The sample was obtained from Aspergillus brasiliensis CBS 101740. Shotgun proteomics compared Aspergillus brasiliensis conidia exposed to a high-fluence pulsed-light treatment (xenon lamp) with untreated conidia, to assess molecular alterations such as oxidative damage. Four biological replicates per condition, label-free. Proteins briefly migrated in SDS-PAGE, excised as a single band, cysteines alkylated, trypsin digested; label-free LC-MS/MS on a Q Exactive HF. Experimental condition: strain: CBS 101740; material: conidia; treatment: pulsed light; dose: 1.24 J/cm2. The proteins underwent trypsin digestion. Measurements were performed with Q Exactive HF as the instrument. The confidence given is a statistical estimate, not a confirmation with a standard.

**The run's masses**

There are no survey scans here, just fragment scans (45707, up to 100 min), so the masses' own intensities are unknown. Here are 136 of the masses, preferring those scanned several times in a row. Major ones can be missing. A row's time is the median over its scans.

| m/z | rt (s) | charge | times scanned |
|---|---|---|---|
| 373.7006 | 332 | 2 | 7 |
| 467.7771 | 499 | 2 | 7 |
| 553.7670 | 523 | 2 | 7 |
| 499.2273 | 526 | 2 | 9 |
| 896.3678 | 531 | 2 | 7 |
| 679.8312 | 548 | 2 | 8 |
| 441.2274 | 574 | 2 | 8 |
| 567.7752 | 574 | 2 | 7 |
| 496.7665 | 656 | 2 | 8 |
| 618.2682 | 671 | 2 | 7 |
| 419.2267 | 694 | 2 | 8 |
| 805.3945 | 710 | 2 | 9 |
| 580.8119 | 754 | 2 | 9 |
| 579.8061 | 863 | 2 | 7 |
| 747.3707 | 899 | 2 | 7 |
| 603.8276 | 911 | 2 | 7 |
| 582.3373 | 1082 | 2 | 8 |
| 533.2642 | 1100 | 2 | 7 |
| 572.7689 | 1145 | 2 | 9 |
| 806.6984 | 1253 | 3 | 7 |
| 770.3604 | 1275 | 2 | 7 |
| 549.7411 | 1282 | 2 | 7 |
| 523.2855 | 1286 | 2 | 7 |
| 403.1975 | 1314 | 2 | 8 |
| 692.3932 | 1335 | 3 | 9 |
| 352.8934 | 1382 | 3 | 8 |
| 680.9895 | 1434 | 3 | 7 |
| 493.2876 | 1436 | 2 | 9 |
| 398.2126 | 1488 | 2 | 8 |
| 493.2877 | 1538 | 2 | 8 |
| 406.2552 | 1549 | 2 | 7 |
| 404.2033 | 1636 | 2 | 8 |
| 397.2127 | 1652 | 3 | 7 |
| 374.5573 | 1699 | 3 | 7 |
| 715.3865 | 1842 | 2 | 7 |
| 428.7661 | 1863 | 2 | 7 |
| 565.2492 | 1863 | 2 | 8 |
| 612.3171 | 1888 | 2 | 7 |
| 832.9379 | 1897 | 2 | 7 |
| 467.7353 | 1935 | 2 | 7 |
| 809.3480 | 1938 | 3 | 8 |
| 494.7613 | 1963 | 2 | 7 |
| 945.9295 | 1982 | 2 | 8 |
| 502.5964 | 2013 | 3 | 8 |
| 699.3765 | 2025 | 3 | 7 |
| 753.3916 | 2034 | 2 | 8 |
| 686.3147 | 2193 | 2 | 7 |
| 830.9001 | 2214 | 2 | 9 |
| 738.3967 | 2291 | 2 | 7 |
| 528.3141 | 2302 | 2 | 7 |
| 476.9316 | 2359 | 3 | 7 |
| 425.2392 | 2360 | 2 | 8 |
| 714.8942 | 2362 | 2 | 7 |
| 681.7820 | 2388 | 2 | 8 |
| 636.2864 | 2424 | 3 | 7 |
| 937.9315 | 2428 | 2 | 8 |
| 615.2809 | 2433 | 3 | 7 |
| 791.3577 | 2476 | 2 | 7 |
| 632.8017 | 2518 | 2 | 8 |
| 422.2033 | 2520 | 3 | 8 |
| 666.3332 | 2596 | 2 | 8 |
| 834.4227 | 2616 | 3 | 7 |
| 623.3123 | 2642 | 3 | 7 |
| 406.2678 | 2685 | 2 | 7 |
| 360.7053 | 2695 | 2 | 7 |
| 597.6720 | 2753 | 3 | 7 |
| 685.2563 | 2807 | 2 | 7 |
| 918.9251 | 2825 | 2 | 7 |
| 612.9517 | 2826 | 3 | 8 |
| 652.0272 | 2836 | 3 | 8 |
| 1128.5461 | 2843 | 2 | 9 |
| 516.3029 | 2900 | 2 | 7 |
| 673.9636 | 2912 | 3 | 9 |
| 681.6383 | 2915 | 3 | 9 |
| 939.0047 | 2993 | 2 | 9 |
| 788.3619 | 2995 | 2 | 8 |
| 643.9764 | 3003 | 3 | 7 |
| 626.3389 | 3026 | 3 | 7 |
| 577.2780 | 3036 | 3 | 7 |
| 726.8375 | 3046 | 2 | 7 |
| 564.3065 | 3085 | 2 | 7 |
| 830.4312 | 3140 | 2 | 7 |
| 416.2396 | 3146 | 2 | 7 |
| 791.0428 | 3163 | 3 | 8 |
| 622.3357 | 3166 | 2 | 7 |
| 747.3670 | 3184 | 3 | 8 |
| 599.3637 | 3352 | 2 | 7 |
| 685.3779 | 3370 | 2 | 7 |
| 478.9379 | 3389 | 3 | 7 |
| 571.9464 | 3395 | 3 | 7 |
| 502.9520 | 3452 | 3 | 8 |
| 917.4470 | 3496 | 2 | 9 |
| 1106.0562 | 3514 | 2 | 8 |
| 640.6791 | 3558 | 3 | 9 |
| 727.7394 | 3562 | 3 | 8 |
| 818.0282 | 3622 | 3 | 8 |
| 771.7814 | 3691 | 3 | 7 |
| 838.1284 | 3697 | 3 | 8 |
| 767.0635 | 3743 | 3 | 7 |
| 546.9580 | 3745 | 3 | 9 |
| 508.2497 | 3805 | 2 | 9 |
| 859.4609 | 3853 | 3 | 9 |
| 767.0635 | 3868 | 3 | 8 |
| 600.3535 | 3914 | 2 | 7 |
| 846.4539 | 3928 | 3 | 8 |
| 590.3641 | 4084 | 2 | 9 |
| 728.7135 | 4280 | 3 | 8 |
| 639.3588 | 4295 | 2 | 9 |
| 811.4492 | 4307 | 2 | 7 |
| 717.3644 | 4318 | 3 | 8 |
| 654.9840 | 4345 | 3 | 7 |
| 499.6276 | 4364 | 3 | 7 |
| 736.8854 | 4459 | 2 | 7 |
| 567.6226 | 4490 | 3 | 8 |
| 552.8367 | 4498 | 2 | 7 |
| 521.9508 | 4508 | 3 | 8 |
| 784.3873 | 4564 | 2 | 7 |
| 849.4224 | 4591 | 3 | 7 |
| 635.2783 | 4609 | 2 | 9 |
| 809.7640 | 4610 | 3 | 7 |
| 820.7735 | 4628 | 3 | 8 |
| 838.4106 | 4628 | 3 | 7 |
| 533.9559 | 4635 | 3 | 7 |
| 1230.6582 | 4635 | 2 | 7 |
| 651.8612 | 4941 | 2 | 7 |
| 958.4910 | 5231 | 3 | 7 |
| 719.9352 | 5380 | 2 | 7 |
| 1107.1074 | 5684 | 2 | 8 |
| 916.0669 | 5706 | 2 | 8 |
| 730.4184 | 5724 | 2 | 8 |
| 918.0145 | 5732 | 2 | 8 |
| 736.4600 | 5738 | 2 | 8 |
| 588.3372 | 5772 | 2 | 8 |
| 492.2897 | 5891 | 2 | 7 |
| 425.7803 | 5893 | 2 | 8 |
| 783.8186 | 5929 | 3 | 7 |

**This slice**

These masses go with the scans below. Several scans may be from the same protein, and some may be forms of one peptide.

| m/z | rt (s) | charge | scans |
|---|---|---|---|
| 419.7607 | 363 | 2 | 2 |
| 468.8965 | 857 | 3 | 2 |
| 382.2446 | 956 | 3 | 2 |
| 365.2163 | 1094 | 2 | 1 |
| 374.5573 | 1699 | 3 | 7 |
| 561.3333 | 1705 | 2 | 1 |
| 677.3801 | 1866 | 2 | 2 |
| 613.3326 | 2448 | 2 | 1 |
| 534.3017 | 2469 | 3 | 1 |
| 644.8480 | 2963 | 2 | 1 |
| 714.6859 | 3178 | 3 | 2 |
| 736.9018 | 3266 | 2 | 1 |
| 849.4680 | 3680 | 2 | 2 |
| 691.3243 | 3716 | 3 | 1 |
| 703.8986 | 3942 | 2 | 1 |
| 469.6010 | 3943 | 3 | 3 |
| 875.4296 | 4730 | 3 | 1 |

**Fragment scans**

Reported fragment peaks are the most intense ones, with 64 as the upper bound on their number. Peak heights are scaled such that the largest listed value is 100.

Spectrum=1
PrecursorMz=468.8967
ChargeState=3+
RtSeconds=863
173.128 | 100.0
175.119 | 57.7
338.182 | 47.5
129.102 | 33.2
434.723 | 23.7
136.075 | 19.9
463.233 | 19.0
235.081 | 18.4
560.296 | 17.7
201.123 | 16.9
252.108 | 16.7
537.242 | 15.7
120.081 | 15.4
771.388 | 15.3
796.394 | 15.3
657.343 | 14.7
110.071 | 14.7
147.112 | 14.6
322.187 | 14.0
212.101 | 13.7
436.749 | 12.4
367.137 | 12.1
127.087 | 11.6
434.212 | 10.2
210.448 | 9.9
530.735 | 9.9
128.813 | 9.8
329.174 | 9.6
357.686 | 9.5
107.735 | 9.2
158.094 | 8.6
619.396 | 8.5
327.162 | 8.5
Assigned peaks: 110.071 imm. H | 120.081 imm. F | 158.094 y(1)-NH3 | 175.119 y(1) | 212.101 int GPG | 235.081 b(2)-NH3 | 252.108 b(2) | 322.187 y(2) | 329.174 y(5)²⁺ | 357.686 y(6)²⁺ | 367.137 b(3) | 434.723 y(8)²⁺ | 463.233 y(9)²⁺ | 537.242 b(5) | 560.296 y(4) | 657.343 y(5) | 771.388 y(7)
Peptide: NHDIGPGGPTHFR (confidence 99%)

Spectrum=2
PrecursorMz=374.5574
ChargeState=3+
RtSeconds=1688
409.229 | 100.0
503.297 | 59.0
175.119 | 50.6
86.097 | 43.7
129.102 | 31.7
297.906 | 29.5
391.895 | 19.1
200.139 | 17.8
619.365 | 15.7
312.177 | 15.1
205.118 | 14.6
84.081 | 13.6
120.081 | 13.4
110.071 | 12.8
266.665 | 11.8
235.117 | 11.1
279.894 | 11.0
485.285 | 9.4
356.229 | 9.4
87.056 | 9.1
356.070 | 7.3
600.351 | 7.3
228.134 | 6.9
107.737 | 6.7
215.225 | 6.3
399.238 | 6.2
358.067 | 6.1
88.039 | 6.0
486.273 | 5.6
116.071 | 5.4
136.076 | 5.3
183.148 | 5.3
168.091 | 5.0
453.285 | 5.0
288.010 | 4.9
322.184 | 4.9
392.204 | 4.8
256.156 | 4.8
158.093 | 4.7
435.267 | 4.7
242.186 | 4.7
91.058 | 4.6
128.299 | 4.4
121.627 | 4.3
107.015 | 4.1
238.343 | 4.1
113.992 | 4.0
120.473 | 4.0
Assigned peaks: 84.081 imm. K-NH3 | 86.097 imm. L/I | 87.056 a(1) | 110.071 imm. H | 120.081 imm. F | 158.093 y(1)-NH3 | 175.119 y(1) | 200.139 a(2) | 205.118 y(3)²⁺ | 228.134 b(2) | 235.117 int PH | 242.186 int LK | 312.177 y(2) | 356.229 b(3) | 392.204 y(3)-NH3 | 409.229 y(3) | 485.285 b(4)-H2O | 486.273 b(4)-NH3 | 503.297 b(4) | 600.351 b(5) | 619.365 y(5)
Peptide: NLKFPLPHR (confidence 99%)

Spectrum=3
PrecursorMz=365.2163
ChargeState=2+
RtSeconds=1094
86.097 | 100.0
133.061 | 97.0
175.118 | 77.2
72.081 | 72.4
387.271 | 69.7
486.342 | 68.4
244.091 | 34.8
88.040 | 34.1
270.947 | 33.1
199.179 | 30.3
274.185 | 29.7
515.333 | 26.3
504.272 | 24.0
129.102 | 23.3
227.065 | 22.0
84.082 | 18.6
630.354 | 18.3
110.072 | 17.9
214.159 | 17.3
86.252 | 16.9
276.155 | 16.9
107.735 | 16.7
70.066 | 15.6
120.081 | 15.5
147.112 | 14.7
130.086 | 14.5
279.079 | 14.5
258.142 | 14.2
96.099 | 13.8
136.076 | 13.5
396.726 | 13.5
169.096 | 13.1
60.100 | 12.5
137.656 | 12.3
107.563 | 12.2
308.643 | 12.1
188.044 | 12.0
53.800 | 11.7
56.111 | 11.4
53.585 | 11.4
Assigned peaks: -
Peptide: unknown

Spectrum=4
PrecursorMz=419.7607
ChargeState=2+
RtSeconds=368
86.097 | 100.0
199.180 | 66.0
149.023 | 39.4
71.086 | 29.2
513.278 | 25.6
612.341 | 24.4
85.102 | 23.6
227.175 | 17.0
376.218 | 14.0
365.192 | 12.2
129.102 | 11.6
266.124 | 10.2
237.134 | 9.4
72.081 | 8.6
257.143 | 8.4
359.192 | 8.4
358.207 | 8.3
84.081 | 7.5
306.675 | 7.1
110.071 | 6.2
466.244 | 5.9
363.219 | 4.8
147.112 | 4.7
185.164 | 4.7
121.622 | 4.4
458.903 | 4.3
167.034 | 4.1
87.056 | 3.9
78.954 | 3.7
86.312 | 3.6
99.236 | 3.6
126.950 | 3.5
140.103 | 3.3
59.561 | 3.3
Assigned peaks: 72.081 imm. V | 84.081 imm. K-NH3 | 86.097 imm. L/I | 110.071 imm. H | 129.102 y(1)-H2O | 147.112 y(1) | 199.180 a(2) | 227.175 b(2) | 237.134 int VH | 257.143 y(4)²⁺ | 266.124 int HQ | 306.675 y(5)²⁺ | 358.207 y(3)-H2O | 359.192 y(3)-NH3 | 363.219 y(6)²⁺ | 365.192 int VHQ | 376.218 y(3) | 466.244 int VHQT | 513.278 y(4) | 612.341 y(5)
Peptide: LIVHQTK (confidence 85%)

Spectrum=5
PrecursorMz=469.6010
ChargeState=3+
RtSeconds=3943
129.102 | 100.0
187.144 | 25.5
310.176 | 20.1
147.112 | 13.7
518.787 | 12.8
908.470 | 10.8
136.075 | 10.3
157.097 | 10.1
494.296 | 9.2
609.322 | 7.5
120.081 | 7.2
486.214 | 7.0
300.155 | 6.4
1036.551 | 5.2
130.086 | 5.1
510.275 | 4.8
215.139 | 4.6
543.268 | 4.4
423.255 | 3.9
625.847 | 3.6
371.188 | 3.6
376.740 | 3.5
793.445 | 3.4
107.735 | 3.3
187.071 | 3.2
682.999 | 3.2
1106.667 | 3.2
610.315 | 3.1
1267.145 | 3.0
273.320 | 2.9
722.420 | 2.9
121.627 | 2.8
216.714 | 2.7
Assigned peaks: 129.102 a(2) | 130.086 y(1)-NH3 | 136.075 imm. Y | 147.112 y(1) | 157.097 b(2) | 187.071 int DA | 187.144 int TI-CO | 215.139 int TI | 300.155 int DAL | 310.176 y(2) | 423.255 y(3) | 494.296 y(4) | 510.275 y(9)-NH3²⁺ | 518.787 y(9)²⁺ | 609.322 y(5) | 625.847 y(11)²⁺ | 793.445 y(7) | 908.470 y(8)
Peptide: GVTIKDALDAIYK (confidence 99%)

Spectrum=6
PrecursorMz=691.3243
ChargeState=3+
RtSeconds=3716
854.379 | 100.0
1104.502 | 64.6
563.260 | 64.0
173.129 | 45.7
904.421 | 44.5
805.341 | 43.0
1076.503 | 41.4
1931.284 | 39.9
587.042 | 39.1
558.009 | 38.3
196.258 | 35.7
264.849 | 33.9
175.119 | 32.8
Assigned peaks: 175.119 y(1) | 563.260 y(5) | 805.341 b(7) | 854.379 y(7) | 904.421 b(8) | 1076.503 a(10) | 1104.502 b(10)
Peptide: EMSRTEAVEALYQDMAAR as its M+1 isotope (confidence 90%)

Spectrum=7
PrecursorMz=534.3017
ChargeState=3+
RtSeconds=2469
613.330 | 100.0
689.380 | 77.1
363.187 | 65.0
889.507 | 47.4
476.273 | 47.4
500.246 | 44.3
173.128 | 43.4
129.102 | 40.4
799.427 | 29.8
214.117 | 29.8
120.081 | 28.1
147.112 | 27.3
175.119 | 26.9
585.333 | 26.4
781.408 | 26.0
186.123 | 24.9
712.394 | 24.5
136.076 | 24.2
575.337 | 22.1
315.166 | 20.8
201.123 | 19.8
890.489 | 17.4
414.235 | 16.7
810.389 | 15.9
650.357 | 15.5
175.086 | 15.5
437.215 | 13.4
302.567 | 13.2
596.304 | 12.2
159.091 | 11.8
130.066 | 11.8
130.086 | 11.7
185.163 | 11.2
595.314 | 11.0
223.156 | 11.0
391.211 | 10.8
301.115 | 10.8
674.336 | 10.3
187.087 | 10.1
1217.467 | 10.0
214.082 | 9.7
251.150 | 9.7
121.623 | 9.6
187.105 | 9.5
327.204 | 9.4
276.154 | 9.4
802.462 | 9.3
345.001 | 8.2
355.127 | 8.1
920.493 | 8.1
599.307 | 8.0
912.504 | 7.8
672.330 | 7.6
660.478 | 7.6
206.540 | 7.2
Assigned peaks: 129.102 y(1)-H2O | 130.066 y(2)-NH3²⁺ | 130.086 y(1)-NH3 | 147.112 y(1) | 173.128 int SI-CO | 186.123 int NV-CO | 187.105 int VS | 201.123 int SI | 214.117 int NV | 276.154 y(2) | 301.115 int NGE | 315.166 int SIN | 327.204 int INV | 363.187 y(3) | 391.211 b(8)-H2O²⁺ | 414.235 int VSIN | 476.273 y(4) | 500.246 b(5) | 575.337 y(5) | 585.333 a(6) | 595.314 b(6)-H2O | 596.304 b(6)-NH3 | 613.330 b(6) | 689.380 y(6) | 712.394 b(7) | 781.408 b(8)-H2O | 799.427 b(8) | 802.462 y(7) | 889.507 y(8) | 912.504 b(9)
Peptide: KANGEIVSINVISEK (confidence 99%)

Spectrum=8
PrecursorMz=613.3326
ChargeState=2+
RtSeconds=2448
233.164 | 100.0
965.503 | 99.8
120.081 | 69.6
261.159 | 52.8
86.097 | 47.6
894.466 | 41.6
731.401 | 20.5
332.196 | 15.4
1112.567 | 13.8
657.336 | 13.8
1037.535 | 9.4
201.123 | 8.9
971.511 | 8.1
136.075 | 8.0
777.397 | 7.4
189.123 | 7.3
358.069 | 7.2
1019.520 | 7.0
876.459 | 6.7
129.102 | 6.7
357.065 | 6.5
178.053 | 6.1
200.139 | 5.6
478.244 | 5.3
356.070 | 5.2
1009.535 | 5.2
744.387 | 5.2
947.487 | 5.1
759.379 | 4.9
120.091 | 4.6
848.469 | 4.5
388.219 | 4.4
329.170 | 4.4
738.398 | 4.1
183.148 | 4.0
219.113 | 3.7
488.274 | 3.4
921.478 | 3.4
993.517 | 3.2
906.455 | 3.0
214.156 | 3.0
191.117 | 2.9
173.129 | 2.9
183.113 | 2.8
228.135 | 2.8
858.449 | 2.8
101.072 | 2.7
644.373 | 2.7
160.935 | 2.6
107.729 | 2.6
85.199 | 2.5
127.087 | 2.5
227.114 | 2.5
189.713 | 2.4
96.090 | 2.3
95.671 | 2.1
Assigned peaks: 86.097 imm. L/I | 120.081 imm. F | 136.075 imm. Y | 173.129 int TV-CO | 183.113 int TV-H2O | 189.123 y(2) | 191.117 int FA-CO | 201.123 int TV | 219.113 int FA | 233.164 a(2) | 261.159 b(2) | 332.196 b(3) | 488.274 y(5) | 644.373 y(6) | 731.401 y(7) | 738.398 b(6) | 876.459 y(8)-H2O | 894.466 y(8) | 947.487 y(9)-H2O | 965.503 y(9) | 1019.520 b(9)-H2O | 1037.535 b(9) | 1112.567 y(10)
Peptide: LFAYSRPTTVA (confidence 99%)
Looks chimeric with: GPKPYNPIVQLQDGPSK (3+), giving 388.219 y(4) | 657.336 b(6) | 744.387 y(7) | 971.511 y(9)

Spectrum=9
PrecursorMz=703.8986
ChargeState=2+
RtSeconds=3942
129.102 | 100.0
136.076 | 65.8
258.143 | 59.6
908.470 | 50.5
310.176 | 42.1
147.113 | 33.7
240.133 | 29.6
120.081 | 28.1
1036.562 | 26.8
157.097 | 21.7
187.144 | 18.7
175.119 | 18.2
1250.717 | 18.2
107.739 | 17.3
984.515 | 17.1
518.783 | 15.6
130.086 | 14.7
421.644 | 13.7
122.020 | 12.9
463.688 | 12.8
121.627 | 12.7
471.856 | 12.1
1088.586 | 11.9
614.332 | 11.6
The same neutral mass as scan 5, in a different charge state and at about the same time. The peaks in common include scan 5's b(2), y(1), y(2), y(8) and y(9)²⁺.
Assigned peaks: 129.102 a(2) | 130.086 y(1)-NH3 | 136.076 imm. Y | 147.113 y(1) | 157.097 b(2) | 240.133 b(3)-H2O | 258.143 b(3) | 310.176 y(2) | 518.783 y(9)²⁺ | 908.470 y(8) | 1036.562 y(9)
Peptide: GVTIKDALDAIYK (confidence 99%)

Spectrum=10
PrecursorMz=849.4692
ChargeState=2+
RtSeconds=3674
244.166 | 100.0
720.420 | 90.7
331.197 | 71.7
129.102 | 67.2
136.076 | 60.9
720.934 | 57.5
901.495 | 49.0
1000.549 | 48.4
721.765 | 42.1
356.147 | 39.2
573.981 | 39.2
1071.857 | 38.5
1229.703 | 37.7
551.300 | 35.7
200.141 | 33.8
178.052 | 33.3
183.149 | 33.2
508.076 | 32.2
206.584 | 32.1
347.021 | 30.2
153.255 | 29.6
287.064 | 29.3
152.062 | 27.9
Assigned peaks: 129.102 y(1)-H2O | 244.166 y(2) | 331.197 y(3) | 356.147 b(3) | 720.420 y(14)²⁺ | 901.495 y(9) | 1000.549 y(10) | 1229.703 y(12)
Peptide: (ac)-SEPLTKVDSAIAISPK (confidence 90%)

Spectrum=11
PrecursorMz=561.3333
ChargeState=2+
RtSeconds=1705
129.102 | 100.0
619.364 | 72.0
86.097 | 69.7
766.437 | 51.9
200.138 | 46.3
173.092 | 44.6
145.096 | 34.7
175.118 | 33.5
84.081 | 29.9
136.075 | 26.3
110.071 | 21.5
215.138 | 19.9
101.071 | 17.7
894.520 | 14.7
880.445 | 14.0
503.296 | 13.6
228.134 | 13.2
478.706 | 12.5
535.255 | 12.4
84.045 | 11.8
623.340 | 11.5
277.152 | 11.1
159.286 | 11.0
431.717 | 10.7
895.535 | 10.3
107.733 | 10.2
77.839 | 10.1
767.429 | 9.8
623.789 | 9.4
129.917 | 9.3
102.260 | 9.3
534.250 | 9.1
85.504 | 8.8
The same neutral mass as scan 2, in a different charge state and at about the same time. Shared peaks include scan 2's b(2), b(4), y(1) and y(5).
Assigned peaks: 84.081 imm. K-NH3 | 86.097 imm. L/I | 110.071 imm. H | 175.118 y(1) | 200.138 a(2) | 228.134 b(2) | 503.296 b(4) | 619.364 y(5) | 766.437 y(6) | 894.520 y(7)
Peptide: NLKFPLPHR (confidence 98%)

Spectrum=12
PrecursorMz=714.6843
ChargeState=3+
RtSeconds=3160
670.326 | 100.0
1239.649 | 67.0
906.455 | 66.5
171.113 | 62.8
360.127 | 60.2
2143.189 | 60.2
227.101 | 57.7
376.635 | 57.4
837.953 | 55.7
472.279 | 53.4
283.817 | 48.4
Assigned peaks: 670.326 y(5) | 906.455 y(7) | 1239.649 y(10)
Peptide: LQGSATESGASVFHVQYFGR as its M+1 isotope (confidence 55%)

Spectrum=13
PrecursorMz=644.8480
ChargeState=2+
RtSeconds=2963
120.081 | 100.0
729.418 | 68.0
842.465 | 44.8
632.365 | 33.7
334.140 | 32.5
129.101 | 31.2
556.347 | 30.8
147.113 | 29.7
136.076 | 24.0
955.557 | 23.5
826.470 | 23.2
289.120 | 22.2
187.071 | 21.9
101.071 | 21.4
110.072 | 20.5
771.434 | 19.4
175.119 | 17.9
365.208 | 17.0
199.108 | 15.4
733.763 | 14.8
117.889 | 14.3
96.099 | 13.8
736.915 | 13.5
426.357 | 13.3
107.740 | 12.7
Assigned peaks: 101.071 imm. Q | 120.081 imm. F | 129.101 y(1)-H2O | 147.113 y(1) | 187.071 b(2) | 334.140 b(3) | 556.347 y(5) | 771.434 y(7) | 842.465 y(8) | 955.557 y(9)
Peptide: DAFLAQSPQLAK (confidence 99%)

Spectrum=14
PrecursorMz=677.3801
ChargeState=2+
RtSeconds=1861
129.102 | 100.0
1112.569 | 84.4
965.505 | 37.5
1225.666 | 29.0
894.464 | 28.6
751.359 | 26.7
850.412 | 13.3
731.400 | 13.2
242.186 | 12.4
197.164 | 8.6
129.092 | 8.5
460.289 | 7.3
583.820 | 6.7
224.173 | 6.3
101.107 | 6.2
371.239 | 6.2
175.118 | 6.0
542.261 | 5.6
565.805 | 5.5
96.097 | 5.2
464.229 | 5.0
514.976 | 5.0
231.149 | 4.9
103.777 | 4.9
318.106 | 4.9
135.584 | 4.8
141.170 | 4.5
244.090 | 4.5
Relative to scan 8, this peptide measures about 128.10 Da heavier. The peaks in common include that scan's y(7), y(8), y(9) and y(10). Shifted by that mass: scan 8's b(3) to 460.289 (b(4) here).
Assigned peaks: 101.107 a(1) | 224.173 b(2)-H2O | 242.186 b(2) | 371.239 b(3)-H2O | 460.289 b(4) | 731.400 y(7) | 894.464 y(8) | 965.505 y(9) | 1112.569 y(10) | 1225.666 y(11)
Peptide: KLFAYSRPTTVA (confidence 90%)

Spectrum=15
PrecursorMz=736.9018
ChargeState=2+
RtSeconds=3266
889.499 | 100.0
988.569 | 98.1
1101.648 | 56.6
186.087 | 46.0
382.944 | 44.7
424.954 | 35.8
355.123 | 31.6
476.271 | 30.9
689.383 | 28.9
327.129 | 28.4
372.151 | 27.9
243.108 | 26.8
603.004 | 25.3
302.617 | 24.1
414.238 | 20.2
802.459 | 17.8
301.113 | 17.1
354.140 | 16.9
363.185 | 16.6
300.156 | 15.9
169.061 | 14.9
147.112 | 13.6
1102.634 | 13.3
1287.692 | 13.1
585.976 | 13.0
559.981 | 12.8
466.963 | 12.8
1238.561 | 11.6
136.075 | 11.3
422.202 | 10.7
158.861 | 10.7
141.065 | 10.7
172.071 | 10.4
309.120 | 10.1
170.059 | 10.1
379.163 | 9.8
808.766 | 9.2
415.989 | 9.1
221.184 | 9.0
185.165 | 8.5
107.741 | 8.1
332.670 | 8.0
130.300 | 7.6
Against scan 7, the neutral mass is about 128.09 Da lighter. The peaks in common include scan 7's y(1), y(3), y(4), y(6), y(7) and y(8). Moved by the same mass: that scan's b(5) to 372.151 (b(4) here).
Assigned peaks: 147.112 y(1) | 169.061 b(2)-NH3 | 172.071 int NG | 186.087 b(2) | 243.108 b(3) | 300.156 int GEI | 301.113 int NGE | 354.140 b(4)-H2O | 355.123 b(4)-NH3 | 363.185 y(3) | 372.151 b(4) | 476.271 y(4) | 689.383 y(6) | 802.459 y(7) | 889.499 y(8) | 988.569 y(9) | 1101.648 y(10)
Peptide: ANGEIVSINVISEK (confidence 99%)

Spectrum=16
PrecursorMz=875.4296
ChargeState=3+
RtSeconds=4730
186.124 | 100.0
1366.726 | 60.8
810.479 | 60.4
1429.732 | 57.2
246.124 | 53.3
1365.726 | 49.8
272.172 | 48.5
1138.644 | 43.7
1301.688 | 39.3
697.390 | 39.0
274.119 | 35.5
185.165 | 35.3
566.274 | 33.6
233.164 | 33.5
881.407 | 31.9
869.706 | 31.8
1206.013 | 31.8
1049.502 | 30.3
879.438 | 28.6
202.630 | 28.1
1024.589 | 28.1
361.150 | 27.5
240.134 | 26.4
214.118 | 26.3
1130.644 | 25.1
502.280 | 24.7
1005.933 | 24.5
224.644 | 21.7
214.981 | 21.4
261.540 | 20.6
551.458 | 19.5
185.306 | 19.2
Assigned peaks: 246.124 a(2) | 274.119 b(2) | 361.150 b(3) | 502.280 y(4)-CH4SO | 566.274 y(4) | 881.407 y(6) | 1365.726 y(12)-CH4SO | 1366.726 y(12)-CH4SO isotope | 1429.732 y(12)
Peptide: SWSFASQAAEKPAPLGIWEPFM(ox)R as its M+2 isotope (confidence 35%); else SWSFASQ(deam)AAEKPAPLGIWEPFM(ox)R as its M+1 isotope (confidence 20%)
Either deamidation, or the instrument picked a heavier isotope.

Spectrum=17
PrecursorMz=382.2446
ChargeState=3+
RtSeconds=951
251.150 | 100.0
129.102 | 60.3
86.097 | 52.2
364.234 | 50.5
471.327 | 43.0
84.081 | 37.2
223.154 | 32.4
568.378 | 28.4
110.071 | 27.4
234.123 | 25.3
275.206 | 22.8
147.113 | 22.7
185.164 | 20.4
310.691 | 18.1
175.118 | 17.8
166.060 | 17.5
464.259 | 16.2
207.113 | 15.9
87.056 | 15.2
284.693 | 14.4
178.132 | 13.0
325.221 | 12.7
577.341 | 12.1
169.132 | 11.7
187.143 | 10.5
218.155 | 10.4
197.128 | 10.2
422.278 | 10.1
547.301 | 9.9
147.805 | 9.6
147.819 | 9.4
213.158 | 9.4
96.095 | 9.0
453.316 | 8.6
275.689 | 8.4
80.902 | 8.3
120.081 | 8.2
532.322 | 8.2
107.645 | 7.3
Assigned peaks: 84.081 imm. K-NH3 | 86.097 imm. L/I | 87.056 imm. N | 110.071 imm. H | 129.102 y(1)-H2O | 147.113 y(1) | 169.132 int PV-CO | 185.164 int LV-CO | 197.128 int PV | 213.158 int LV | 223.154 a(2) | 251.150 b(2) | 275.206 y(2) | 284.693 y(5)²⁺ | 325.221 int PVK | 364.234 b(3) | 453.316 y(4)-H2O | 464.259 int HLVN | 471.327 y(4) | 568.378 y(5) | 577.341 b(5)
Peptide: LHLVNPPVKK (confidence 99%)

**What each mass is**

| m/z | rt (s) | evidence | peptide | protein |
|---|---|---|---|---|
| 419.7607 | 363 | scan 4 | LIVHQTK | DUF6699 domain-containing protein (A0A1L9UR25) |
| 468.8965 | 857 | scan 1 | NHDIGPGGPTHFR | Sialidase domain-containing protein (A0A1L9UZ85) |
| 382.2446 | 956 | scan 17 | LHLVNPPVKK | DUF6699 domain-containing protein (A0A1L9UR25) |
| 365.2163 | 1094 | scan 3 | unlabelled | - |
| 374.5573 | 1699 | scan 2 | NLKFPLPHR | 60S ribosomal protein L20 (A0A1L9UTL2) |
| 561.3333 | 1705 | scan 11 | NLKFPLPHR | 60S ribosomal protein L20 (A0A1L9UTL2) |
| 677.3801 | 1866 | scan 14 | KLFAYSRPTTVA | 60S ribosomal protein L20 (A0A1L9UTL2) |
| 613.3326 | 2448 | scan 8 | LFAYSRPTTVA | 60S ribosomal protein L20 (A0A1L9UTL2) |
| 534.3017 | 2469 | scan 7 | KANGEIVSINVISEK | 60S ribosomal protein L20 (A0A1L9UTL2) |
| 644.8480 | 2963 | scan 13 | DAFLAQSPQLAK | Aspartate--tRNA ligase, cytoplasmic (A0A1L9UTL1) |
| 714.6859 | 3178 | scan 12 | LQGSATESGASVFHVQYFGR as its M+1 isotope (uncertain) | Aspartate--tRNA ligase, cytoplasmic (A0A1L9UTL1), if the peptide is right |
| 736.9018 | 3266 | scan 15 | ANGEIVSINVISEK | 60S ribosomal protein L20 (A0A1L9UTL2) |
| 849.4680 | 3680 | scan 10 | (ac)-SEPLTKVDSAIAISPK | DUF6699 domain-containing protein (A0A1L9UR25) |
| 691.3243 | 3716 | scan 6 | EMSRTEAVEALYQDMAAR as its M+1 isotope | 60S ribosomal protein L20 (A0A1L9UTL2) |
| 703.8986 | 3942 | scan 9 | GVTIKDALDAIYK | DUF6699 domain-containing protein (A0A1L9UR25) |
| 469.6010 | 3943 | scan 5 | GVTIKDALDAIYK | DUF6699 domain-containing protein (A0A1L9UR25) |
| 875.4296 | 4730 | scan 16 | SWSFASQAAEKPAPLGIWEPFM(ox)R as its M+2 isotope (only a guess) | Sialidase domain-containing protein (A0A1L9UZ85), if the peptide is right |

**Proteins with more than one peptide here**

- Scans 2, 6, 7, 8, 11, 14 and 15: 6 peptides of 60S ribosomal protein L20 (ASPBRDRAFT_40340, A0A1L9UTL2). These scans cover residues 59-73, 102-119, 153-161 and 168-179 of its 179 residues.
- Scans 4, 5, 9, 10 and 17: 4 peptides of DUF6699 domain-containing protein (ASPBRDRAFT_122521, A0A1L9UR25). These scans cover residues 2-17, 81-90, 108-120 and 149-155 of its 174 residues.